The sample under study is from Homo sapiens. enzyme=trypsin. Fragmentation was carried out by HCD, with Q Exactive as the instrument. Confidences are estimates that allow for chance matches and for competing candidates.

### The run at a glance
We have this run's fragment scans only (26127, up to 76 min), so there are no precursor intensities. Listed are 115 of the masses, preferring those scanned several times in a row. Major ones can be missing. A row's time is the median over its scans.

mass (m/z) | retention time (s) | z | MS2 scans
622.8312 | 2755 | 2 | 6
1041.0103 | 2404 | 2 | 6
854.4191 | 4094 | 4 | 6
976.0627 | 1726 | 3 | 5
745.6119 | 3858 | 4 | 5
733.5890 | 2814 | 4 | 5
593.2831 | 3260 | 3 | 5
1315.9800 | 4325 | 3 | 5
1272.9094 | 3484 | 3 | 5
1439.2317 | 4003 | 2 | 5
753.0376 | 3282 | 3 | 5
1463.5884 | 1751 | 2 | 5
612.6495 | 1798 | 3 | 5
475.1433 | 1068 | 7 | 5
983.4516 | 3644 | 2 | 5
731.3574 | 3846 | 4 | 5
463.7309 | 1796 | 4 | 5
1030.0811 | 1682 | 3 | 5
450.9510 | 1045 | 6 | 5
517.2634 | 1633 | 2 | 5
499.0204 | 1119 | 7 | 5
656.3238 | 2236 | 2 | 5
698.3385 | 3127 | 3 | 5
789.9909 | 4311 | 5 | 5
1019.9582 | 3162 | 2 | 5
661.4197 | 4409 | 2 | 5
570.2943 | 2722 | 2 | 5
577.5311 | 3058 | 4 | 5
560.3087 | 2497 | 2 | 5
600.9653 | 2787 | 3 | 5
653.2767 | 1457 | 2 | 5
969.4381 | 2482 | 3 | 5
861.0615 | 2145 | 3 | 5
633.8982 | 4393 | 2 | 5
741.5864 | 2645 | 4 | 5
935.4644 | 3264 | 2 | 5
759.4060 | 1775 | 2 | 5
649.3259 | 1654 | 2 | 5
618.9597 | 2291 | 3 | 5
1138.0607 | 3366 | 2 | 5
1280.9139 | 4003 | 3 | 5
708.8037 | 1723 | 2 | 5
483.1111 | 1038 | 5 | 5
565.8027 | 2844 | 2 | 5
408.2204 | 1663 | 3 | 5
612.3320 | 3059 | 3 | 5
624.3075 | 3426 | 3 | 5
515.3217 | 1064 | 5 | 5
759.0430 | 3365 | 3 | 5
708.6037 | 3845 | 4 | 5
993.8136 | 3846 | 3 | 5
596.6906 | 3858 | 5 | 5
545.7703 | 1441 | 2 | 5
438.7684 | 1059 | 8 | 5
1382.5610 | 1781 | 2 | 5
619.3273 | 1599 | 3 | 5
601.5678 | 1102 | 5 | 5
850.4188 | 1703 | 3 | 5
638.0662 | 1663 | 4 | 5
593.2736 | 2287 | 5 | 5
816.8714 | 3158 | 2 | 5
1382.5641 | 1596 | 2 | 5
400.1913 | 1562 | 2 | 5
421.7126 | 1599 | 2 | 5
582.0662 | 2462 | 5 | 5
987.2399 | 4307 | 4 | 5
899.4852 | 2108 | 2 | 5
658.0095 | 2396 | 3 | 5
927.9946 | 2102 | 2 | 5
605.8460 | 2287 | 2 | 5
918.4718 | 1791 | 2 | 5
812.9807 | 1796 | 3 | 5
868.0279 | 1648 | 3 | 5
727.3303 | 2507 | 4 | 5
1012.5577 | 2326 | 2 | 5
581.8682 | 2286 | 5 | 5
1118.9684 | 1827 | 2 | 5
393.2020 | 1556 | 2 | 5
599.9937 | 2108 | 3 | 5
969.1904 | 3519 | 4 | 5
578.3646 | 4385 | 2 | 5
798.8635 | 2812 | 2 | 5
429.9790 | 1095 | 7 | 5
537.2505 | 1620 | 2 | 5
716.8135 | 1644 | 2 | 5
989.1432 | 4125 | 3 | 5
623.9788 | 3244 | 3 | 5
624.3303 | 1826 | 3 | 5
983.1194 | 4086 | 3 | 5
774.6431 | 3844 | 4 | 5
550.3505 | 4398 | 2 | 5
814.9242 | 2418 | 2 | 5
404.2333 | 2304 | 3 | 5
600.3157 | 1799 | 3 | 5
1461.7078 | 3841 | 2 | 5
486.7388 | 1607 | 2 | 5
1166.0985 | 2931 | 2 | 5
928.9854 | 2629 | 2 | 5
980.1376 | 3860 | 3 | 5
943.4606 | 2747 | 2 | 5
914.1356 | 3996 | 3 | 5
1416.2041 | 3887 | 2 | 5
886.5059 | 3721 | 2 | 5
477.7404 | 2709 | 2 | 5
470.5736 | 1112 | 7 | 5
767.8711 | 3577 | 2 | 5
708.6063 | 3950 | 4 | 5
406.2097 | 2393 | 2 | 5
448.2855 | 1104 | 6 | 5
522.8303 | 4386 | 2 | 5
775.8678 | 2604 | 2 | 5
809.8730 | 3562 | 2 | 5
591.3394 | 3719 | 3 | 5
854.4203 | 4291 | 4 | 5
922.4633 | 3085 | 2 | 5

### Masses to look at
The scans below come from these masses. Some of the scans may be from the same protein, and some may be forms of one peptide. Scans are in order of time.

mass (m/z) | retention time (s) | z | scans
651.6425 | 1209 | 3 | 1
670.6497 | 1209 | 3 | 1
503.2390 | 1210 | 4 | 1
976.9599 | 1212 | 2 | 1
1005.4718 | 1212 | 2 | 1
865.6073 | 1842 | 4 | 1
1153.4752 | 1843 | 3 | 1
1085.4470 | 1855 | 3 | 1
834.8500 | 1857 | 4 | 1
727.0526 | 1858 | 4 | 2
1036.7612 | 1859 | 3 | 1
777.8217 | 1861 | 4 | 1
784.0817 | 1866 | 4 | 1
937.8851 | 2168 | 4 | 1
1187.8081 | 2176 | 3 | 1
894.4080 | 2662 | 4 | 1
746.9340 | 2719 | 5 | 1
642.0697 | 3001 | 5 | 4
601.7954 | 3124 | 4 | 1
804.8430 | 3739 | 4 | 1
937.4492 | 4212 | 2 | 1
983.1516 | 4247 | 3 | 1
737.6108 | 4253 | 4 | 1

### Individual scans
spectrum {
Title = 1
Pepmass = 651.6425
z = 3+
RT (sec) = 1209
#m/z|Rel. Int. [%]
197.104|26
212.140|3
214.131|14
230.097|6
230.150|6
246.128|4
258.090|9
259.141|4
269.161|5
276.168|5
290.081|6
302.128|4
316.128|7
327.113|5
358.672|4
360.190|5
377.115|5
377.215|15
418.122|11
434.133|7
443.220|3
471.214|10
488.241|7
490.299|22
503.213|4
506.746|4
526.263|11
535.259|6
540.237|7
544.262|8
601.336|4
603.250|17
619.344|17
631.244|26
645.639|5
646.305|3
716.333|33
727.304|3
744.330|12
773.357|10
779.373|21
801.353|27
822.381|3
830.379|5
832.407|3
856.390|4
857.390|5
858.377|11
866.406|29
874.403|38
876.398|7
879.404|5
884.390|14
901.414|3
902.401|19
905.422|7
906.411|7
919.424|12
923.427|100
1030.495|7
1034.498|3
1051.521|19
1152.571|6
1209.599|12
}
Interpreted peaks: [(276.168, "y2+ +TR"), (377.215, "y3+ +T"), (490.299, "y4+ +I"), (619.344, "y5+ +E"), (779.373, "y6+ +C(+57.02)"), (866.406, "y7+ +S"), (923.427, "y8+ +G"), (1051.521, "y9+ +K"), (526.263, "y9++"), (1152.571, "y10+ +T"), (1209.599, "y11+ +G"), (214.131, "b2+ +GR"), (471.214, "b4+ +PC(+57.02)"), (631.244, "b5+ +C(+57.02)"), (316.128, "b5++"), (744.330, "b6+ +I"), (801.353, "b7+ +G"), (902.401, "b8+ +T"), (1030.495, "b9+ +K"), (544.262, "b10++ +G"), (259.141, "y2-NH3+"), (360.190, "y3-NH3+"), (601.336, "y5-H2O+"), (905.422, "y8-H2O+"), (1034.498, "y9-NH3+"), (197.104, "b2-NH3+"), (727.304, "b6-NH3+"), (884.390, "b8-H2O+"), (506.746, "b9-H2O++"), (535.259, "b10-H2O++"), (830.379, "b15-H2O++"), (443.220, "a4+"), (603.250, "a5+"), (716.333, "a6+"), (773.357, "a7+"), (874.403, "a8+"), (645.639, "precursor-H2O+++"), (212.140, "internal-TK-H2O"), (230.097, "internal-PC(+57.02)-CO"), (230.150, "internal-TK"), (258.090, "internal-PC(+57.02)"), (290.081, "internal-C(+57.02)E"), (377.115, "internal-SC(+57.02)E"), (418.122, "internal-PC(+57.02)C(+57.02)"), (434.133, "internal-GSC(+57.02)E")]
Match: GRPC(+57.02)C(+57.02)IGTKGSC(+57.02)EITTR (confidence 0.99)

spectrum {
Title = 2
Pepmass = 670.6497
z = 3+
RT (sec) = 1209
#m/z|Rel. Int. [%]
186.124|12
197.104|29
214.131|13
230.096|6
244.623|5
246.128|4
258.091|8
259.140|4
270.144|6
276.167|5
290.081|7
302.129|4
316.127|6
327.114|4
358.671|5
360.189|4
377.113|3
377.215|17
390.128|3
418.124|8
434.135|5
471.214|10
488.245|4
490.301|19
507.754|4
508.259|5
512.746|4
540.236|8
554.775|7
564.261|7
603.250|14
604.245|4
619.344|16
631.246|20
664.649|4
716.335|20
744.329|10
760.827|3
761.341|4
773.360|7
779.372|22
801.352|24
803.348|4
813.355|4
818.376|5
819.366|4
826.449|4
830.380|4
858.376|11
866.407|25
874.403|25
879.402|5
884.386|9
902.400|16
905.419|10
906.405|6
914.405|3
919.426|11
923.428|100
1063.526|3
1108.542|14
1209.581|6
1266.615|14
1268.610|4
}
Against scan 1, the neutral mass is about 57.02 Da heavier. Recurring here: that scan's b8+, y2+, y3+, y4+, y5+, y6+, y7+ and y8+. Shifted by that mass, divided by the ion's charge: that scan's y9+ to 1108.542, y9++ to 554.775, y11+ to 1266.615.
Interpreted peaks: [(276.167, "y2+ +TR"), (377.215, "y3+ +T"), (490.301, "y4+ +I"), (619.344, "y5+ +E"), (779.372, "y6+ +C(+57.02)"), (866.407, "y7+ +S"), (923.428, "y8+ +G"), (1108.542, "y9+ +K(+57.02)"), (554.775, "y9++"), (1266.615, "y11+ +GT"), (214.131, "b2+ +GR"), (471.214, "b4+ +PC(+57.02)"), (631.246, "b5+ +C(+57.02)"), (316.127, "b5++"), (744.329, "b6+ +I"), (801.352, "b7+ +G"), (902.400, "b8+ +T"), (760.827, "b13++"), (259.140, "y2-NH3+"), (360.189, "y3-NH3+"), (905.419, "y8-H2O+"), (906.405, "y8-NH3+"), (197.104, "b2-NH3+"), (884.386, "b8-H2O+"), (564.261, "b10-NH3++"), (603.250, "a5+"), (716.335, "a6+"), (773.360, "a7+"), (874.403, "a8+"), (664.649, "precursor-H2O+++"), (230.096, "internal-PC(+57.02)-CO"), (258.091, "internal-PC(+57.02)"), (290.081, "internal-C(+57.02)E"), (377.113, "internal-SC(+57.02)E"), (418.124, "internal-PC(+57.02)C(+57.02)"), (434.135, "internal-GSC(+57.02)E")]
Match: GRPC(+57.02)C(+57.02)IGTK(+57.02)GSC(+57.02)EITTR (confidence 0.90)

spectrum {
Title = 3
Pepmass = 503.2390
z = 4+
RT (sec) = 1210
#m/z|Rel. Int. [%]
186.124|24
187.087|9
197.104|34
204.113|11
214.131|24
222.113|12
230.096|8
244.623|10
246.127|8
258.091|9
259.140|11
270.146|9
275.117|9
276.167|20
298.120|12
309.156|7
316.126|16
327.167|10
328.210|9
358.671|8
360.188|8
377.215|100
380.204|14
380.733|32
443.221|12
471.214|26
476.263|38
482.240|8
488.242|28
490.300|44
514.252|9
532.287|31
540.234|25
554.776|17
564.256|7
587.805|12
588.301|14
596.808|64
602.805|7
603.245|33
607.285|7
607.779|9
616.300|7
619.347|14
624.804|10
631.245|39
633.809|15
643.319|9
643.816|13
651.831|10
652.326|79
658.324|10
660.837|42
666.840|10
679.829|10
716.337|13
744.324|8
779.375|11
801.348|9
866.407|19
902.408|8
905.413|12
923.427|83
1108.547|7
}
Same neutral mass as scan 2, at another charge and at about the same time. Shared peaks include scan 2's y3+, y4+, y5+, y6+, y7+, y8+, y9+ and y9++.
Interpreted peaks: [(276.167, "y2+ +TR"), (377.215, "y3+ +T"), (490.300, "y4+ +I"), (619.347, "y5+ +E"), (779.375, "y6+ +C(+57.02)"), (866.407, "y7+ +S"), (923.427, "y8+ +G"), (1108.547, "y9+ +K(+57.02)"), (554.776, "y9++"), (633.809, "y11++ +GT"), (214.131, "b2+ +GR"), (471.214, "b4+ +PC(+57.02)"), (631.245, "b5+ +C(+57.02)"), (316.126, "b5++"), (744.324, "b6+ +I"), (801.348, "b7+ +G"), (259.140, "y2-NH3+"), (360.188, "y3-NH3+"), (905.413, "y8-H2O+"), (624.804, "y11-H2O++"), (197.104, "b2-NH3+"), (564.256, "b10-NH3++"), (607.285, "b11-H2O++"), (607.779, "b11-NH3++"), (443.221, "a4+"), (716.337, "a6+"), (230.096, "internal-PC(+57.02)-CO"), (258.091, "internal-PC(+57.02)")]
Match: GRPC(+57.02)C(+57.02)IGTK(+57.02)GSC(+57.02)EITTR (confidence 0.90)

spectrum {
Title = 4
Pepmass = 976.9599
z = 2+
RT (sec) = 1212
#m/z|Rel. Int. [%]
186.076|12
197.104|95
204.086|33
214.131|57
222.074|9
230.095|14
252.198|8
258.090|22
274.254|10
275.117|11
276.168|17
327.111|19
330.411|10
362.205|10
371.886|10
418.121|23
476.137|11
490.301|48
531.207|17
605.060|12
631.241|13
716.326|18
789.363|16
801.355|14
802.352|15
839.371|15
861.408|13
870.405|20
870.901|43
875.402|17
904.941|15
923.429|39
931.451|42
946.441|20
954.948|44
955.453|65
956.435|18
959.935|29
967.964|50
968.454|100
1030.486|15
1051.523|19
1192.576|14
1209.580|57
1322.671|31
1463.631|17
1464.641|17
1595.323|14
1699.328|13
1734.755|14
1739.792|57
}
The same neutral mass as scan 1, at another charge and at about the same time. Shared peaks include that scan's b5+, b7+, b9+, y2+, y4+, y8+, y9+ and y11+.
Interpreted peaks: [(276.168, "y2+ +TR"), (490.301, "y4+ +IT"), (923.429, "y8+"), (1051.523, "y9+ +K"), (1209.580, "y11+ +GT"), (1322.671, "y12+ +I"), (1739.792, "y15+ +PC(+57.02)C(+57.02)"), (870.405, "y15++"), (214.131, "b2+ +GR"), (631.241, "b5+ +PC(+57.02)C(+57.02)"), (801.355, "b7+ +IG"), (1030.486, "b9+ +TK"), (1463.631, "b13+"), (839.371, "b15++ +IT"), (1192.576, "y11-NH3+"), (861.408, "y15-H2O++"), (197.104, "b2-NH3+"), (967.964, "precursor-H2O++"), (968.454, "precursor-NH3++"), (230.095, "internal-PC(+57.02)-CO"), (258.090, "internal-PC(+57.02)"), (418.121, "internal-PC(+57.02)C(+57.02)"), (531.207, "internal-PC(+57.02)C(+57.02)I"), (1464.641, "b13+ M+1")]
Match: GRPC(+57.02)C(+57.02)IGTKGSC(+57.02)EITTR (confidence 0.99)

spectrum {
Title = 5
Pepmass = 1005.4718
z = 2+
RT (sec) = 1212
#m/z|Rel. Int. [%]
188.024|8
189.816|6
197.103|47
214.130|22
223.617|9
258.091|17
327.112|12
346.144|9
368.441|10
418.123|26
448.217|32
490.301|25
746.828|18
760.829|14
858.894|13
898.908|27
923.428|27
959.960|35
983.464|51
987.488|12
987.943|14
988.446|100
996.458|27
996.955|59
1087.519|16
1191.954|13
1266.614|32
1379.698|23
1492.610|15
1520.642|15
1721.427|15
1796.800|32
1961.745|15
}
Interpreted peaks: [(490.301, "y4+"), (923.428, "y8+"), (1266.614, "y11+ +GTK(+57.02)"), (1379.698, "y12+ +I"), (1796.800, "y15+ +PC(+57.02)C(+57.02)"), (898.908, "y15++"), (214.130, "b2+ +GR"), (1087.519, "b9+"), (1520.642, "b13+"), (760.829, "b13++"), (197.103, "b2-NH3+"), (858.894, "b15-H2O++"), (996.458, "precursor-H2O++"), (996.955, "precursor-NH3++"), (258.091, "internal-PC(+57.02)"), (418.123, "internal-PC(+57.02)C(+57.02)")]
Match: GRPC(+57.02)C(+57.02)IGTK(+57.02)GSC(+57.02)EITTR (confidence 0.35)

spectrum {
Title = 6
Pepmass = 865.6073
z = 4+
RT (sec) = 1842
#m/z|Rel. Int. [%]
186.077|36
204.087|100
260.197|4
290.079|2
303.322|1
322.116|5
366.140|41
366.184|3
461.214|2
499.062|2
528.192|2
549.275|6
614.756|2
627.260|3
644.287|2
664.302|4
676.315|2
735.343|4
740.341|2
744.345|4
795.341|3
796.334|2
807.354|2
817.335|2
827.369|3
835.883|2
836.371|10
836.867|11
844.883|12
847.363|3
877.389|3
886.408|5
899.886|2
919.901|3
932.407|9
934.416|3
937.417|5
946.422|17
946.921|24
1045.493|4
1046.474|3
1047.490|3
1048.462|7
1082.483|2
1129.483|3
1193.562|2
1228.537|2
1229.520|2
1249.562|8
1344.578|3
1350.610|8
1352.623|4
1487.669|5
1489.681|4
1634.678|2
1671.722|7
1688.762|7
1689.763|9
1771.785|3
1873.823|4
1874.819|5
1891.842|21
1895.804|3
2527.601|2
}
Interpreted peaks: [(260.197, "y2+ +IK"), (549.275, "y4+ +C(+57.02)E"), (664.302, "y5+ +D"), (795.341, "y6+ +M"), (932.407, "y7+ +H"), (1045.493, "y8+ +L"), (1249.562, "y10+ +GF"), (1350.610, "y11+ +T"), (1487.669, "y12+ +H"), (744.345, "y12++"), (644.287, "b6+"), (735.343, "y12-H2O++"), (322.116, "b3-NH3+"), (627.260, "b6-NH3+"), (740.341, "b7-NH3+"), (877.389, "b8-NH3+"), (186.077, "HexNAc-H2O oxonium"), (204.087, "HexNAc oxonium"), (366.140, "HexHexNAc oxonium"), (528.192, "Hex2HexNAc oxonium"), (844.883, "Y0++"), (946.422, "Y1++"), (1688.762, "Y0+"), (1891.842, "Y1+"), (290.079, "internal-C(+57.02)E"), (946.921, "Y1++ M+1"), (1689.763, "Y0+ M+1")]
Match: SNHTGFLHMDC(+57.02)EIK with an N-glycan of about 1769 Da, composition not settled, taking the precursor as the M+2 isotope peak (confidence 0.90)

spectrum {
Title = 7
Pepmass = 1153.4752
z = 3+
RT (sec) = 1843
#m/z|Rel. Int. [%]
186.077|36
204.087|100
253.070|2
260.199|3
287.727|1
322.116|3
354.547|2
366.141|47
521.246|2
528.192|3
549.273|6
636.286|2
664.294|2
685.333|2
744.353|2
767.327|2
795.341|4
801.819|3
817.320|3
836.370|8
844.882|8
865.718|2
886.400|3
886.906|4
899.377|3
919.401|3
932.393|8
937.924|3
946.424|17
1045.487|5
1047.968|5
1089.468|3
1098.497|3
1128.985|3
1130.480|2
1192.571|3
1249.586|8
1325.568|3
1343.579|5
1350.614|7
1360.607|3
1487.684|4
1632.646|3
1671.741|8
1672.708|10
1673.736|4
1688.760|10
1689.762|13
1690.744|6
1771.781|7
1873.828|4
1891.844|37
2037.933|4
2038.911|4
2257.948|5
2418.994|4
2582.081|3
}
Interpreted peaks: [(260.199, "y2+ +IK"), (549.273, "y4+ +C(+57.02)E"), (664.294, "y5+ +D"), (795.341, "y6+ +M"), (932.393, "y7+ +H"), (1045.487, "y8+ +L"), (1192.571, "y9+ +F"), (1249.586, "y10+ +G"), (1350.614, "y11+ +T"), (1487.684, "y12+ +H"), (744.353, "y12++"), (322.116, "b3-NH3+"), (186.077, "HexNAc-H2O oxonium"), (204.087, "HexNAc oxonium"), (366.141, "HexHexNAc oxonium"), (528.192, "Hex2HexNAc oxonium"), (844.882, "Y0++"), (946.424, "Y1++"), (1047.968, "Y2++"), (1128.985, "Y3++"), (1688.760, "Y0+"), (1891.844, "Y1+"), (2418.994, "Y4+"), (1689.762, "Y0+ M+1")]
Match: SNHTGFLHMDC(+57.02)EIK, glycosylated (about 1769 Da of glycan, composition uncertain), taking the precursor as the M+1 isotope peak (confidence 0.90)

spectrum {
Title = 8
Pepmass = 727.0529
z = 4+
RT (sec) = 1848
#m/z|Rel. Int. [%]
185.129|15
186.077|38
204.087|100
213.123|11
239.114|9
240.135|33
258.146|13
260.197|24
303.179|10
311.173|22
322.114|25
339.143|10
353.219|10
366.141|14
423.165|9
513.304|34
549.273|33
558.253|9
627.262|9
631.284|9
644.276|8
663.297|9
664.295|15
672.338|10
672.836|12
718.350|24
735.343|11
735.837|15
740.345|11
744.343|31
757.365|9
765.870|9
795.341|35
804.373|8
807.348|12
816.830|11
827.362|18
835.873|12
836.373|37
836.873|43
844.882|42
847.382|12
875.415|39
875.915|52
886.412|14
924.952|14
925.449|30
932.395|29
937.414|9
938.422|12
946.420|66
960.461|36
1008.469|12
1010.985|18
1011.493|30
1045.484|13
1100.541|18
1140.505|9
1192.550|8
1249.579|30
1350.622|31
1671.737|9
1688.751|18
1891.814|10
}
Interpreted peaks: [(260.197, "y2+ +IK"), (549.273, "y4+ +C(+57.02)E"), (664.295, "y5+ +D"), (795.341, "y6+ +M"), (932.395, "y7+ +H"), (1045.484, "y8+ +L"), (1192.550, "y9+ +F"), (1249.579, "y10+ +G"), (1350.622, "y11+ +T"), (744.343, "y12++ +H"), (339.143, "b3+ +SNH"), (644.276, "b6+ +TGF"), (757.365, "b7+ +L"), (1140.505, "b10+ +HMD"), (735.343, "y12-H2O++"), (735.837, "y12-NH3++"), (322.114, "b3-NH3+"), (423.165, "b4-NH3+"), (627.262, "b6-NH3+"), (740.345, "b7-NH3+"), (186.077, "HexNAc-H2O oxonium"), (204.087, "HexNAc oxonium"), (366.141, "HexHexNAc oxonium"), (631.284, "Y1+++"), (844.882, "Y0++"), (946.420, "Y1++"), (1688.751, "Y0+"), (1891.814, "Y1+"), (239.114, "internal-HT")]
Match: SN(+1216.42)HTGFLHMDC(+57.02)EIK (confidence 0.90)

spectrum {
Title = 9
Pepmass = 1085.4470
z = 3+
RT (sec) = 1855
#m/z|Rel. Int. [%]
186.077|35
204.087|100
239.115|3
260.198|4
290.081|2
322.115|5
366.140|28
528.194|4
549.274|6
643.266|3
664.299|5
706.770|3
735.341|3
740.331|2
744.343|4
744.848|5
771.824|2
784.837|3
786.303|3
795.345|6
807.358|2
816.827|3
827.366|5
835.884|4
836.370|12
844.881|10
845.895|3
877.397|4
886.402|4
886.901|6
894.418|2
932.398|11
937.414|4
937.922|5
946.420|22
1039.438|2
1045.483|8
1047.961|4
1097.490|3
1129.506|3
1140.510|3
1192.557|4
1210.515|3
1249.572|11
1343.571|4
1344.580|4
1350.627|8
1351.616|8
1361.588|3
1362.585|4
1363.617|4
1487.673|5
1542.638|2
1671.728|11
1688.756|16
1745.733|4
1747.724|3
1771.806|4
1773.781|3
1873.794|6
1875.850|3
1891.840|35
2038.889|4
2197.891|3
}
Interpreted peaks: [(260.198, "y2+ +IK"), (549.274, "y4+ +C(+57.02)E"), (664.299, "y5+ +D"), (795.345, "y6+ +M"), (932.398, "y7+ +H"), (1045.483, "y8+ +L"), (1192.557, "y9+ +F"), (1249.572, "y10+ +G"), (1350.627, "y11+ +T"), (1487.673, "y12+ +H"), (744.343, "y12++"), (894.418, "b8+"), (1140.510, "b10+ +MD"), (1542.638, "b13+ +C(+57.02)EI"), (771.824, "b13++"), (735.341, "y12-H2O++"), (322.115, "b3-NH3+"), (740.331, "b7-NH3+"), (877.397, "b8-NH3+"), (706.770, "b12-NH3++"), (186.077, "HexNAc-H2O oxonium"), (204.087, "HexNAc oxonium"), (366.140, "HexHexNAc oxonium"), (528.194, "Hex2HexNAc oxonium"), (844.881, "Y0++"), (946.420, "Y1++"), (1047.961, "Y2++"), (1688.756, "Y0+"), (1891.840, "Y1+"), (239.115, "internal-HT"), (290.081, "internal-C(+57.02)E"), (744.848, "y12++ M+1")]
Match: SNHTGFLHMDC(+57.02)EIK, glycosylated (about 1566 Da of glycan, composition uncertain) (confidence 0.90)

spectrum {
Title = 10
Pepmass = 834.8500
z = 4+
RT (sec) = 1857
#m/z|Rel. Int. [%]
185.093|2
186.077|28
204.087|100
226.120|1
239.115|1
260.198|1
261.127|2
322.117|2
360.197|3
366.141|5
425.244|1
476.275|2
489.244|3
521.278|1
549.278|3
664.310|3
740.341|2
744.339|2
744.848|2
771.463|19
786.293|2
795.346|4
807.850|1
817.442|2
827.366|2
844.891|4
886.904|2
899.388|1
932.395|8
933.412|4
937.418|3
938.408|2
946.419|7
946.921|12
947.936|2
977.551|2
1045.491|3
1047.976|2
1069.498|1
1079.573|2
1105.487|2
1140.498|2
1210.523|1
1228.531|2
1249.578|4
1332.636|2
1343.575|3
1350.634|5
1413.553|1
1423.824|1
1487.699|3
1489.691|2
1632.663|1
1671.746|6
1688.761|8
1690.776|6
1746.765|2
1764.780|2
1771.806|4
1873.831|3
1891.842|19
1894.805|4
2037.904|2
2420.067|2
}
Interpreted peaks: [(260.198, "y2+ +IK"), (549.278, "y4+ +C(+57.02)E"), (664.310, "y5+ +D"), (795.346, "y6+ +M"), (932.395, "y7+ +H"), (1045.491, "y8+ +L"), (1249.578, "y10+ +GF"), (1350.634, "y11+ +T"), (1487.699, "y12+ +H"), (744.339, "y12++"), (1140.498, "b10+"), (322.117, "b3-NH3+"), (740.341, "b7-NH3+"), (186.077, "HexNAc-H2O oxonium"), (204.087, "HexNAc oxonium"), (366.141, "HexHexNAc oxonium"), (844.891, "Y0++"), (946.419, "Y1++"), (1047.976, "Y2++"), (1688.761, "Y0+"), (1891.842, "Y1+"), (2037.904, "Y1+Fuc+"), (239.115, "internal-HT"), (946.921, "Y1++ M+1")]
Match: SN(+1647.61)HTGFLHMDC(+57.02)EIK (confidence 0.90)

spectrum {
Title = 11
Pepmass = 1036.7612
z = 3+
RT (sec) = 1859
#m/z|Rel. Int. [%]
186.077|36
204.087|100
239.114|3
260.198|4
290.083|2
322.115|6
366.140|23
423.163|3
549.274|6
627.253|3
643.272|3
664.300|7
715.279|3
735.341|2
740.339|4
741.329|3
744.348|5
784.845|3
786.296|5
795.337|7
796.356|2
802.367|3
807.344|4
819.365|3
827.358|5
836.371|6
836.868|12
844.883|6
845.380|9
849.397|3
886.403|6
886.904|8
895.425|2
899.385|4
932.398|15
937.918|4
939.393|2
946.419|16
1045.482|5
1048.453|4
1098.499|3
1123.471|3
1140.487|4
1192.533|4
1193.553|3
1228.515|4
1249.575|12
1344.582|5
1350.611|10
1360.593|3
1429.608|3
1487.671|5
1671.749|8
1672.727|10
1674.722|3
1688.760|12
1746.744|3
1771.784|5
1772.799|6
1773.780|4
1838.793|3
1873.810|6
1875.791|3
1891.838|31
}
Interpreted peaks: [(260.198, "y2+ +IK"), (549.274, "y4+ +C(+57.02)E"), (664.300, "y5+ +D"), (795.337, "y6+ +M"), (932.398, "y7+ +H"), (1045.482, "y8+ +L"), (1192.533, "y9+ +F"), (1249.575, "y10+ +G"), (1350.611, "y11+ +T"), (1487.671, "y12+ +H"), (744.348, "y12++"), (1140.487, "b10+"), (715.279, "b12++ +C(+57.02)E"), (735.341, "y12-H2O++"), (322.115, "b3-NH3+"), (423.163, "b4-NH3+"), (627.253, "b6-NH3+"), (740.339, "b7-NH3+"), (1123.471, "b10-NH3+"), (186.077, "HexNAc-H2O oxonium"), (204.087, "HexNAc oxonium"), (366.140, "HexHexNAc oxonium"), (844.883, "Y0++"), (946.419, "Y1++"), (1688.760, "Y0+"), (1891.838, "Y1+"), (239.114, "internal-HT"), (290.083, "internal-C(+57.02)E"), (845.380, "Y0++ M+1")]
Match: SN(+1419.50)HTGFLHMDC(+57.02)EIK (confidence 0.90)

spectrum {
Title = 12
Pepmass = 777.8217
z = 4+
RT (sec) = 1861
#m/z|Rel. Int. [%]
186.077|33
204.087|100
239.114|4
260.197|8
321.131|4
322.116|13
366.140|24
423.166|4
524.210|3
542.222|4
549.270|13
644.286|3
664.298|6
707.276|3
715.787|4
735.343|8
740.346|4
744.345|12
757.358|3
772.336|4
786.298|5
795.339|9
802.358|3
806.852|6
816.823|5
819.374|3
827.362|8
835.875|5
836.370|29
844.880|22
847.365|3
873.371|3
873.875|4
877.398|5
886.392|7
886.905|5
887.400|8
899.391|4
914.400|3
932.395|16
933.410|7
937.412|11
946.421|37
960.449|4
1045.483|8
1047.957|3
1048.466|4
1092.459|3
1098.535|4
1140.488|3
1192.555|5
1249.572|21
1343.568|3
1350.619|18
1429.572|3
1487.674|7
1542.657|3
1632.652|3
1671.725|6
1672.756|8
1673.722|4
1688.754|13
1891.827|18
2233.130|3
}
Interpreted peaks: [(260.197, "y2+ +IK"), (549.270, "y4+ +C(+57.02)E"), (664.298, "y5+ +D"), (795.339, "y6+ +M"), (932.395, "y7+ +H"), (1045.483, "y8+ +L"), (1192.555, "y9+ +F"), (1249.572, "y10+ +G"), (1350.619, "y11+ +T"), (1487.674, "y12+ +H"), (744.345, "y12++"), (644.286, "b6+"), (757.358, "b7+ +L"), (1140.488, "b10+ +HMD"), (1429.572, "b12+ +C(+57.02)E"), (1542.657, "b13+ +I"), (914.400, "y7-H2O+"), (735.343, "y12-H2O++"), (321.131, "b3-H2O+"), (322.116, "b3-NH3+"), (423.166, "b4-NH3+"), (740.346, "b7-NH3+"), (877.398, "b8-NH3+"), (186.077, "HexNAc-H2O oxonium"), (204.087, "HexNAc oxonium"), (366.140, "HexHexNAc oxonium"), (844.880, "Y0++"), (946.421, "Y1++"), (1047.957, "Y2++"), (1688.754, "Y0+"), (1891.827, "Y1+"), (239.114, "internal-HT"), (1048.466, "Y2++ M+1")]
Match: SN(+1419.50)HTGFLHMDC(+57.02)EIK (confidence 0.90)

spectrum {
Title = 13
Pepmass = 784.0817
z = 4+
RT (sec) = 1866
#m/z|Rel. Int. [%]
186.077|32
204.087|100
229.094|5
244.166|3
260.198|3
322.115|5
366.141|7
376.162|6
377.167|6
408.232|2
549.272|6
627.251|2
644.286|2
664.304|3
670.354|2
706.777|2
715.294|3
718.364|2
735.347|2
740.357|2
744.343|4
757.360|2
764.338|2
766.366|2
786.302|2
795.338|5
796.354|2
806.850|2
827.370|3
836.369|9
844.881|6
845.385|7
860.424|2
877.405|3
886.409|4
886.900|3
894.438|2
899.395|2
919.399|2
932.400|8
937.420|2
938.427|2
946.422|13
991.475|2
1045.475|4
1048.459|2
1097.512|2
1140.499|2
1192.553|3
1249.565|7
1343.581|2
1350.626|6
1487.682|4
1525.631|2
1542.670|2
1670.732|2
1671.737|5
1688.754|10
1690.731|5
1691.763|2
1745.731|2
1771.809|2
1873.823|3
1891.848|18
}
Interpreted peaks: [(260.198, "y2+ +IK"), (549.272, "y4+ +C(+57.02)E"), (664.304, "y5+ +D"), (795.338, "y6+ +M"), (932.400, "y7+ +H"), (1045.475, "y8+ +L"), (1192.553, "y9+ +F"), (1249.565, "y10+ +G"), (1350.626, "y11+ +T"), (1487.682, "y12+ +H"), (744.343, "y12++"), (644.286, "b6+"), (757.360, "b7+ +L"), (894.438, "b8+ +H"), (1140.499, "b10+ +MD"), (715.294, "b12++ +C(+57.02)E"), (1542.670, "b13+ +I"), (735.347, "y12-H2O++"), (322.115, "b3-NH3+"), (627.251, "b6-NH3+"), (877.405, "b8-NH3+"), (706.777, "b12-NH3++"), (1525.631, "b13-NH3+"), (186.077, "HexNAc-H2O oxonium"), (204.087, "HexNAc oxonium"), (366.141, "HexHexNAc oxonium"), (844.881, "Y0++"), (946.422, "Y1++"), (1688.754, "Y0+"), (1891.848, "Y1+"), (845.385, "Y0++ M+1")]
Match: SN(+1444.53)HTGFLHMDC(+57.02)EIK (confidence 0.90)

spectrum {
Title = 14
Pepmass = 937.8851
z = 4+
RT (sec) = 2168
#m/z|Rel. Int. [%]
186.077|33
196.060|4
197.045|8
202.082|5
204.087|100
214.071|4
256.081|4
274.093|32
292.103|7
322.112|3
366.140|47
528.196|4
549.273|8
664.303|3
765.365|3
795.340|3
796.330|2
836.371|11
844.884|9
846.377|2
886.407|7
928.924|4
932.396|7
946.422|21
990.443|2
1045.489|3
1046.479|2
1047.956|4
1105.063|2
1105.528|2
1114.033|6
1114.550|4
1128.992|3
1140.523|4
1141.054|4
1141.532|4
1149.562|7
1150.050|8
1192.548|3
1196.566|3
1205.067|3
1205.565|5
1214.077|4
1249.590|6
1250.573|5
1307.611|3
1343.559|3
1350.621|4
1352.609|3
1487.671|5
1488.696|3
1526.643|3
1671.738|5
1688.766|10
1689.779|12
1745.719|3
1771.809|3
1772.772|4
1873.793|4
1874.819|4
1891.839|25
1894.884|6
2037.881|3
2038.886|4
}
Interpreted peaks: [(549.273, "y4+"), (664.303, "y5+ +D"), (795.340, "y6+ +M"), (932.396, "y7+ +H"), (1045.489, "y8+ +L"), (1192.548, "y9+ +F"), (1249.590, "y10+ +G"), (1350.621, "y11+ +T"), (1487.671, "y12+ +H"), (202.082, "b2+ +SN"), (322.112, "b3-NH3+"), (186.077, "HexNAc-H2O oxonium"), (204.087, "HexNAc oxonium"), (274.093, "NeuAc-H2O oxonium"), (292.103, "NeuAc oxonium"), (366.140, "HexHexNAc oxonium"), (528.196, "Hex2HexNAc oxonium"), (844.884, "Y0++"), (946.422, "Y1++"), (1047.956, "Y2++"), (1128.992, "Y3++"), (1688.766, "Y0+"), (1891.839, "Y1+"), (2037.881, "Y1+Fuc+"), (1689.779, "Y0+ M+1"), (2038.886, "Y1+Fuc+ M+1")]
Match: SNHTGFLHMDC(+57.02)EIK carrying about 2060 Da of N-glycan of unsettled composition (confidence 0.90)

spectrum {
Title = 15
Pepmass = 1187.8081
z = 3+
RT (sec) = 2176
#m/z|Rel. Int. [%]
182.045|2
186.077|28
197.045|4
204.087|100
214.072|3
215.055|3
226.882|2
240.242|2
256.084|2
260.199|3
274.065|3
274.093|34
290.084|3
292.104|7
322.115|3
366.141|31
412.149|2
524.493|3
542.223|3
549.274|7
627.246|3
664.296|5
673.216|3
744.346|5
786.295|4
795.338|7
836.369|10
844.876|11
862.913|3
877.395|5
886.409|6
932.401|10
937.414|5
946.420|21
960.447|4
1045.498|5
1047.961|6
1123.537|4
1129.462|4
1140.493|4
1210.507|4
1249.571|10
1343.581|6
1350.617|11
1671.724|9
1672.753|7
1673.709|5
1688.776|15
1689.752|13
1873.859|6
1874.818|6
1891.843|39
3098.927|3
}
Interpreted peaks: [(260.199, "y2+ +IK"), (549.274, "y4+ +C(+57.02)E"), (664.296, "y5+ +D"), (795.338, "y6+ +M"), (932.401, "y7+ +H"), (1045.498, "y8+ +L"), (1249.571, "y10+ +GF"), (1350.617, "y11+ +T"), (744.346, "y12++ +H"), (1140.493, "b10+"), (322.115, "b3-NH3+"), (627.246, "b6-NH3+"), (877.395, "b8-NH3+"), (186.077, "HexNAc-H2O oxonium"), (204.087, "HexNAc oxonium"), (274.093, "NeuAc-H2O oxonium"), (292.104, "NeuAc oxonium"), (366.141, "HexHexNAc oxonium"), (844.876, "Y0++"), (946.420, "Y1++"), (1047.961, "Y2++"), (1688.776, "Y0+"), (1891.843, "Y1+"), (290.084, "internal-C(+57.02)E")]
Match: SN(+1872.65)HTGFLHMDC(+57.02)EIK (confidence 0.90)

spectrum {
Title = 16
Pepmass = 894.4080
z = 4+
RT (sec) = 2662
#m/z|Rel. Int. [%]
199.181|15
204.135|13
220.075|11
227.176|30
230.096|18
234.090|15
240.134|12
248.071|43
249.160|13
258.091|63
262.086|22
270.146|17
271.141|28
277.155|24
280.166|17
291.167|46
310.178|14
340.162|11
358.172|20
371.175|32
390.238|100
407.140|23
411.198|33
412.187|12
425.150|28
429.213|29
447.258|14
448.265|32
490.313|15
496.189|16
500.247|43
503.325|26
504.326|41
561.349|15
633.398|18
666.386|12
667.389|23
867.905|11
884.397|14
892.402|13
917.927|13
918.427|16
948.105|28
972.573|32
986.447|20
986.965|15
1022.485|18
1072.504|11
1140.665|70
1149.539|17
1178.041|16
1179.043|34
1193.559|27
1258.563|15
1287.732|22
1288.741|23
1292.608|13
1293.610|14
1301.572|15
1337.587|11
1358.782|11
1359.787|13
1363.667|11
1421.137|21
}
Interpreted peaks: [(917.927, "y16++"), (986.447, "y17++ +H"), (1072.504, "y19++ +TA"), (1149.539, "y21++ +PG"), (1178.041, "y22++ +G"), (1301.572, "y24++ +SC(+57.02)"), (1421.137, "y27++ +PAA"), (248.071, "b2+ +SC(+57.02)"), (220.075, "a2+"), (918.427, "y16++ M+1")]
Match: SC(+57.02)LPC(+57.02)LPAASC(+57.02)GPGTAHTTC(+57.02)SPRPIC(+57.02)VSC(+57.02)PGSR isolated at M+3 (confidence 0.90)

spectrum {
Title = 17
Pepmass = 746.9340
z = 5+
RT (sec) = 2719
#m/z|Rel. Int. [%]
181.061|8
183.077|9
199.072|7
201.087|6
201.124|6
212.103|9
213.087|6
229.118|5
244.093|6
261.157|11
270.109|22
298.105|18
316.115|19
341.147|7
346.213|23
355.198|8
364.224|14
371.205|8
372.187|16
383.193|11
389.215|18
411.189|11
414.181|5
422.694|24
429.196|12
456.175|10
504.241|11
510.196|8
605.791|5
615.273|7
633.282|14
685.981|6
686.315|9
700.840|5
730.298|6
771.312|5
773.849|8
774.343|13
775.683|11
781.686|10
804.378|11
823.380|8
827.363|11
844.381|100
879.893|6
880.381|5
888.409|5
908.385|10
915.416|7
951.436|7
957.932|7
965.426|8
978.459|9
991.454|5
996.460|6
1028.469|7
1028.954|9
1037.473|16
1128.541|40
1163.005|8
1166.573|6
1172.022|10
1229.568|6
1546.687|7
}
Interpreted peaks: [(261.157, "y3+ +GGK"), (389.215, "y4+ +Q"), (504.241, "y5+ +D"), (633.282, "y6+ +E"), (844.381, "y8+ +PN"), (422.694, "y8++"), (915.416, "y9+ +A"), (201.087, "b2+ +EA"), (316.115, "b3+ +D"), (429.196, "b4+ +L"), (996.460, "b9+"), (1166.573, "b11+ +LG"), (1037.473, "b19++"), (1172.022, "b22++ +PDG"), (781.686, "b22+++"), (371.205, "y4-H2O+"), (372.187, "y4-NH3+"), (615.273, "y6-H2O+"), (730.298, "y7-NH3+"), (827.363, "y8-NH3+"), (414.181, "y8-NH3++"), (183.077, "b2-H2O+"), (298.105, "b3-H2O+"), (411.189, "b4-H2O+"), (978.459, "b9-H2O+"), (1028.469, "b19-H2O++"), (1028.954, "b19-NH3++"), (1163.005, "b22-H2O++"), (201.124, "internal-VT"), (212.103, "internal-PN"), (213.087, "internal-DP"), (229.118, "internal-DL"), (244.093, "internal-NE"), (270.109, "internal-PDG"), (341.147, "internal-PNE"), (383.193, "internal-PDGL"), (456.175, "internal-PNED")]
Match: EADLVTTHELGHNFGAEHDPDGLAEC(+57.02)APNEDQGGK (confidence 0.90)

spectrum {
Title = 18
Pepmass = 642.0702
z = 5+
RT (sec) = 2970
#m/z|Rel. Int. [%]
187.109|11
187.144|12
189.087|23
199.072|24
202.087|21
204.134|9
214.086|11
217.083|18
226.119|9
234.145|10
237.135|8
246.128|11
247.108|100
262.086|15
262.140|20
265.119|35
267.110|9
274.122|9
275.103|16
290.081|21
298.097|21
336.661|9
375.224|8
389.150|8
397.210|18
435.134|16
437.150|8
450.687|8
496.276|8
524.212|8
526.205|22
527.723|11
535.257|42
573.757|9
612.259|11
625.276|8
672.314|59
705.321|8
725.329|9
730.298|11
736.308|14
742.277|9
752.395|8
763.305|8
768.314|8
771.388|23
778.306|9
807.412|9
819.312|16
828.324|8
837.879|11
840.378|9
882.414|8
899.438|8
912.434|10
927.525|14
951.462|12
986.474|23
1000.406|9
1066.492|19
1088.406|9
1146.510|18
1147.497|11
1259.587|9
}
Interpreted peaks: [(262.140, "y2+ +DK"), (375.224, "y3+ +L"), (535.257, "y4+ +C(+57.02)"), (672.314, "y5+ +H"), (336.661, "y5++"), (771.388, "y6+ +V"), (899.438, "y7+ +Q"), (986.474, "y8+ +S"), (1146.510, "y9+ +C(+57.02)"), (573.757, "y9++"), (1259.587, "y10+ +L"), (882.414, "y7-NH3+"), (275.103, "b2-H2O+"), (435.134, "b3-H2O+"), (265.119, "a2+"), (389.150, "internal-C(+57.02)LD"), (437.150, "internal-C(+57.02)EF"), (526.205, "internal-HC(+57.02)LD")]
Match: EYC(+57.02)EFM(+15.99)HGYFHEEATLC(+57.02)SQVHC(+57.02)LDK (confidence 0.90)

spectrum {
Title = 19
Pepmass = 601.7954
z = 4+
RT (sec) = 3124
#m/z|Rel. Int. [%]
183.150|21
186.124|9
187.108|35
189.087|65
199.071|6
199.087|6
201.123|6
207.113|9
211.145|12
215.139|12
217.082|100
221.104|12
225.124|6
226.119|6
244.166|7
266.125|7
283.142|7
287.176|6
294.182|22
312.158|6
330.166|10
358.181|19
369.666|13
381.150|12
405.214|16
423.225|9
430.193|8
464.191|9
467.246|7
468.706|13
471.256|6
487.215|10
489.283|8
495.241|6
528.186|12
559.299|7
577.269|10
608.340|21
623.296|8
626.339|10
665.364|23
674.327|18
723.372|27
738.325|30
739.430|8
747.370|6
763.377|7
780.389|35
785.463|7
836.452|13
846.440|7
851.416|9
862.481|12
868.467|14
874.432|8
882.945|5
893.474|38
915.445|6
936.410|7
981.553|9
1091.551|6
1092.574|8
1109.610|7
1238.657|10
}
Interpreted peaks: [(423.225, "y3+ +FEK"), (623.296, "y5+ +AE"), (312.158, "y5++"), (738.325, "y6+ +D"), (369.666, "y6++"), (851.416, "y7+ +I"), (405.214, "y3-H2O+")]
Match: M(+15.99)FFEDEKPALLSQIDAEFEK isolated at M+1 (confidence 0.30)

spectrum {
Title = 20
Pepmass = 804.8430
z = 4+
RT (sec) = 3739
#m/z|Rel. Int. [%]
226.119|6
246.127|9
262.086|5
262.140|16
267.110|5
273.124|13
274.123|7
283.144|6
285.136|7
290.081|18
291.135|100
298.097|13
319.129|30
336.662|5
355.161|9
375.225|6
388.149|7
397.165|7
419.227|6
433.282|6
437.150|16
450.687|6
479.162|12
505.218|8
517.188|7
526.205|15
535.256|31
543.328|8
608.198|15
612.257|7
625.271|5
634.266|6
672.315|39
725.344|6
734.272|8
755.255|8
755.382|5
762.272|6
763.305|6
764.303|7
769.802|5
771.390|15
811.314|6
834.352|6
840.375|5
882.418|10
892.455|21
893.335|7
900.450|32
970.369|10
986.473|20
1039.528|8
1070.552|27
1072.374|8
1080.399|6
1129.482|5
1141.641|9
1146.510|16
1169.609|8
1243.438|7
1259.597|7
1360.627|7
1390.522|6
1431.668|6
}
Against scan 18, the neutral mass is about 10.03 Da heavier. Shared peaks include scan 18's y3+, y4+, y5+, y5++, y6+, y8+, y9+ and y10+.
Interpreted peaks: [(262.140, "y2+ +DK"), (375.225, "y3+ +L"), (535.256, "y4+ +C(+57.02)"), (672.315, "y5+ +H"), (336.662, "y5++"), (771.390, "y6+ +V"), (986.473, "y8+ +SQ"), (1146.510, "y9+ +C(+57.02)"), (1259.597, "y10+ +L"), (1360.627, "y11+ +T"), (1431.668, "y12+ +A"), (319.129, "b2+ +(+26.02)-EY"), (479.162, "b3+ +C(+57.02)"), (608.198, "b4+ +E"), (1080.399, "b8+"), (1243.438, "b9+ +Y"), (1390.522, "b10+ +F"), (764.303, "b11++ +H"), (893.335, "b13++ +EE"), (882.418, "y7-NH3+"), (1129.482, "y9-NH3+"), (970.369, "b15-H2O++"), (291.135, "a2+"), (246.127, "internal-LC(+57.02)-CO"), (262.086, "internal-C(+57.02)E-CO"), (267.110, "internal-HE"), (274.123, "internal-LC(+57.02)"), (285.136, "internal-FH"), (290.081, "internal-C(+57.02)E"), (298.097, "internal-HC(+57.02)"), (397.165, "internal-VHC(+57.02)"), (437.150, "internal-C(+57.02)EF"), (505.218, "internal-HGYF"), (526.205, "internal-HC(+57.02)LD")]
Match: (+26.02)-EYC(+57.02)EFMHGYFHEEATLC(+57.02)SQVHC(+57.02)LDK (confidence 0.90)

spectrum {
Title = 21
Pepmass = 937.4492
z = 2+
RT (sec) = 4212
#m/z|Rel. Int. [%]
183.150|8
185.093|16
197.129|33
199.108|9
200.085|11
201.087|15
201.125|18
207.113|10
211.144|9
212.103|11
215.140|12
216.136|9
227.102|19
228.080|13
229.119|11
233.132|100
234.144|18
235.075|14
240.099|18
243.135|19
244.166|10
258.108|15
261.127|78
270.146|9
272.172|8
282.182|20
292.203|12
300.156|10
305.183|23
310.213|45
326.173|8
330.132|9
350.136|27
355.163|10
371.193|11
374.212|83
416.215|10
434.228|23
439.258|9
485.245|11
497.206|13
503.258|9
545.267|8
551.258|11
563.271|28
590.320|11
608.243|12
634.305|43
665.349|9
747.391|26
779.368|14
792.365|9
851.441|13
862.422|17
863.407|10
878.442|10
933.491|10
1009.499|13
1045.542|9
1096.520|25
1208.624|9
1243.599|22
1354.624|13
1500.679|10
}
Interpreted peaks: [(234.144, "y2+ +SK"), (305.183, "y3+ +A"), (434.228, "y4+ +E"), (563.271, "y5+ +E"), (634.305, "y6+ +A"), (747.391, "y7+ +I"), (862.422, "y8+ +D"), (1009.499, "y9+ +F"), (1096.520, "y10+ +S"), (1243.599, "y11+ +F"), (1500.679, "y13+ +EQ"), (261.127, "b2+ +M(+15.99)L"), (374.212, "b3+ +L"), (503.258, "b4+ +E"), (216.136, "y2-H2O+"), (416.215, "y4-H2O+"), (545.267, "y5-H2O+"), (1354.624, "y12-NH3+"), (197.129, "b2-CH4SO+"), (310.213, "b3-CH4SO+"), (439.258, "b4-CH4SO+"), (485.245, "b4-H2O+"), (233.132, "a2+"), (201.087, "internal-AE"), (201.125, "internal-DI-CO"), (215.140, "internal-LE-CO"), (229.119, "internal-DI"), (240.099, "internal-EQ-H2O"), (243.135, "internal-LE"), (258.108, "internal-EQ"), (300.156, "internal-DIA"), (330.132, "internal-AEE"), (350.136, "internal-SFD"), (371.193, "internal-LEQ"), (497.206, "internal-FSFD")]
Match: M(+15.99)LLEQFSFDIAEEASK (confidence 0.99)

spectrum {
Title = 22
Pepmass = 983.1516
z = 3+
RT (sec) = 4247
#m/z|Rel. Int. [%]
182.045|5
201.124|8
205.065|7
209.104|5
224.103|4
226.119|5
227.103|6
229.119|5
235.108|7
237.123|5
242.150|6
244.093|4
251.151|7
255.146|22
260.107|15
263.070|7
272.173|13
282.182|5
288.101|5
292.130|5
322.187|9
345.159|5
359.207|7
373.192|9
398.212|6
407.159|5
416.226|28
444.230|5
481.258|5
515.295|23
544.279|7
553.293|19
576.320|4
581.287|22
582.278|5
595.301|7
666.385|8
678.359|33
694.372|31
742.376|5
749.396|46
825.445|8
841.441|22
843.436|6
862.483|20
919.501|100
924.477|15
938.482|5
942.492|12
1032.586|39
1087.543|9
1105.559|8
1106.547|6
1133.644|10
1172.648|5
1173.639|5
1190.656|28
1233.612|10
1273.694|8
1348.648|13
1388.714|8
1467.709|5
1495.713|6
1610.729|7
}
Interpreted peaks: [(272.173, "y2+ +PR"), (359.207, "y3+ +S"), (416.226, "y4+ +G"), (515.295, "y5+ +V"), (678.359, "y6+ +Y"), (749.396, "y7+ +A"), (862.483, "y8+ +L"), (919.501, "y9+ +G"), (1032.586, "y10+ +L"), (1133.644, "y11+ +T"), (1190.656, "y12+ +G"), (260.107, "b2+ +VC(+57.02)"), (373.192, "b3+ +L"), (444.230, "b4+ +A"), (581.287, "b5+ +H"), (694.372, "b6+ +L"), (841.441, "b7+ +F"), (942.492, "b8+ +T"), (1105.559, "b9+ +Y"), (1233.612, "b10+ +Q"), (1348.648, "b11+ +D"), (1495.713, "b12+ +F"), (1610.729, "b13+ +D"), (255.146, "y2-NH3+"), (398.212, "y4-H2O+"), (1172.648, "y12-H2O+"), (1173.639, "y12-NH3+"), (1273.694, "y13-CH4SO+"), (1388.714, "y14-CH4SO+"), (924.477, "b8-H2O+"), (1087.543, "b9-H2O+"), (544.279, "b9-H2O++"), (553.293, "a5+"), (1467.709, "a12+"), (205.065, "internal-M(+15.99)G"), (209.104, "internal-AH"), (235.108, "internal-AY"), (242.150, "internal-GLA"), (244.093, "internal-QD"), (251.151, "internal-HL"), (263.070, "internal-DM(+15.99)"), (292.130, "internal-YQ"), (322.187, "internal-LAH"), (345.159, "internal-C(+57.02)LA"), (407.159, "internal-YQD")]
Match: VC(+57.02)LAHLFTYQDFDM(+15.99)GTLGLAYVGSPR (confidence 0.90)

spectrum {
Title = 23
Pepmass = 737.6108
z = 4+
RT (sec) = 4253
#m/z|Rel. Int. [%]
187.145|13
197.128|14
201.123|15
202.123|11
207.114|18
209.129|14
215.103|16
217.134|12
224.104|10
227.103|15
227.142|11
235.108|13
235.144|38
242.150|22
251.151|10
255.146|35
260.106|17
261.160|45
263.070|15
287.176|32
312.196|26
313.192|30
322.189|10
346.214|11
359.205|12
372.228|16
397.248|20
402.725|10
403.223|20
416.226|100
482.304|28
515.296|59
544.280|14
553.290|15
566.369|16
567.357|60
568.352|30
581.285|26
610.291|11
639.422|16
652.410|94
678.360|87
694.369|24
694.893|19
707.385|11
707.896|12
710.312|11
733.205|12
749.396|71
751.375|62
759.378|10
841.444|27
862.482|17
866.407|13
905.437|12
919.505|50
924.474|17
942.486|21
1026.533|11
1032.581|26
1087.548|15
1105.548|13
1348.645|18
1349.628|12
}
The same neutral mass as scan 22, in a different charge state and at about the same time. Recurring here: scan 22's y3+, y4+, y5+, y6+, y7+, y8+, y9+ and y10+.
Interpreted peaks: [(359.205, "y3+ +SPR"), (416.226, "y4+ +G"), (515.296, "y5+ +V"), (678.360, "y6+ +Y"), (749.396, "y7+ +A"), (862.482, "y8+ +L"), (919.505, "y9+ +G"), (1032.581, "y10+ +L"), (260.106, "b2+ +VC(+57.02)"), (581.285, "b5+ +LAH"), (694.369, "b6+ +L"), (841.444, "b7+ +F"), (942.486, "b8+ +T"), (1105.548, "b9+ +Y"), (553.290, "b9++"), (1348.645, "b11+ +QD"), (255.146, "y2-NH3+"), (924.474, "b8-H2O+"), (1087.548, "b9-H2O+"), (544.280, "b9-H2O++"), (207.114, "internal-AY-CO"), (235.108, "internal-AY"), (242.150, "internal-GLA"), (251.151, "internal-HL"), (261.160, "internal-LF"), (263.070, "internal-DM(+15.99)"), (322.189, "internal-LAH")]
Match: VC(+57.02)LAHLFTYQDFDM(+15.99)GTLGLAYVGSPR (confidence 0.99)

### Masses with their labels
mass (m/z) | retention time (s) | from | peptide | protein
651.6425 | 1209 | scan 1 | GRPC(+57.02)C(+57.02)IGTKGSC(+57.02)EITTR | RHBDF2
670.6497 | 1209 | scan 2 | GRPC(+57.02)C(+57.02)IGTK(+57.02)GSC(+57.02)EITTR | RHBDF2
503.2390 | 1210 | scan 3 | GRPC(+57.02)C(+57.02)IGTK(+57.02)GSC(+57.02)EITTR | RHBDF2
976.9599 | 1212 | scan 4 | GRPC(+57.02)C(+57.02)IGTKGSC(+57.02)EITTR | RHBDF2
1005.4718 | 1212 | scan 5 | GRPC(+57.02)C(+57.02)IGTK(+57.02)GSC(+57.02)EITTR (only a guess) | RHBDF2, if the peptide is right
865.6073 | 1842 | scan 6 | SNHTGFLHMDC(+57.02)EIK plus an N-glycan near 1769 Da; its composition is open, taking the precursor as the M+2 isotope peak | RHBDF2
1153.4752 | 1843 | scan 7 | SNHTGFLHMDC(+57.02)EIK plus an N-glycan near 1769 Da; its composition is open, taking the precursor as the M+1 isotope peak | RHBDF2
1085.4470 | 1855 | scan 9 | SNHTGFLHMDC(+57.02)EIK carrying about 1566 Da of N-glycan of unsettled composition | RHBDF2
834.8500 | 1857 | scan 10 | SN(+1647.61)HTGFLHMDC(+57.02)EIK | RHBDF2
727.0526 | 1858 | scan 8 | SN(+1216.42)HTGFLHMDC(+57.02)EIK | RHBDF2
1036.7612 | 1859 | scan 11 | SN(+1419.50)HTGFLHMDC(+57.02)EIK | RHBDF2
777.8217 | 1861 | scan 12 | SN(+1419.50)HTGFLHMDC(+57.02)EIK | RHBDF2
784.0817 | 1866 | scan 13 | SN(+1444.53)HTGFLHMDC(+57.02)EIK | RHBDF2
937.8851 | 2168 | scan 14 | SNHTGFLHMDC(+57.02)EIK carrying about 2060 Da of N-glycan of unsettled composition | RHBDF2
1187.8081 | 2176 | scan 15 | SN(+1872.65)HTGFLHMDC(+57.02)EIK | RHBDF2
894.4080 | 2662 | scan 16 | SC(+57.02)LPC(+57.02)LPAASC(+57.02)GPGTAHTTC(+57.02)SPRPIC(+57.02)VSC(+57.02)PGSR isolated at M+3 | -
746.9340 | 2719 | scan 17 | EADLVTTHELGHNFGAEHDPDGLAEC(+57.02)APNEDQGGK | ADAM17
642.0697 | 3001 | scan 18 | EYC(+57.02)EFM(+15.99)HGYFHEEATLC(+57.02)SQVHC(+57.02)LDK | RHBDF2
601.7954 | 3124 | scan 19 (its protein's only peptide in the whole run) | M(+15.99)FFEDEKPALLSQIDAEFEK isolated at M+1 (only a guess) | CKAP5, if the peptide is right (rests on one peptide)
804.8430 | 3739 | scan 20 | (+26.02)-EYC(+57.02)EFMHGYFHEEATLC(+57.02)SQVHC(+57.02)LDK | RHBDF2
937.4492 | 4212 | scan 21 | M(+15.99)LLEQFSFDIAEEASK | ADAM17
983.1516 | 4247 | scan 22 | VC(+57.02)LAHLFTYQDFDM(+15.99)GTLGLAYVGSPR | ADAM17
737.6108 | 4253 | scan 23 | VC(+57.02)LAHLFTYQDFDM(+15.99)GTLGLAYVGSPR | ADAM17

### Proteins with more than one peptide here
- Scans 1, 2, 3, 4, 6, 7, 8, 9, 10, 11, 12, 13, 14, 15, 18 and 20: 3 peptides of Inactive rhomboid protein 2 (RHBDF2, Q6PJF5). These scans cover residues 583-638 of its 856 residues. Scan 5 may belong here too.
- Scans 17, 21, 22 and 23: 3 peptides of Disintegrin and metalloproteinase domain-containing protein 17 (ADAM17, P78536). These scans cover residues 316-357 and 398-432 of its 824 residues.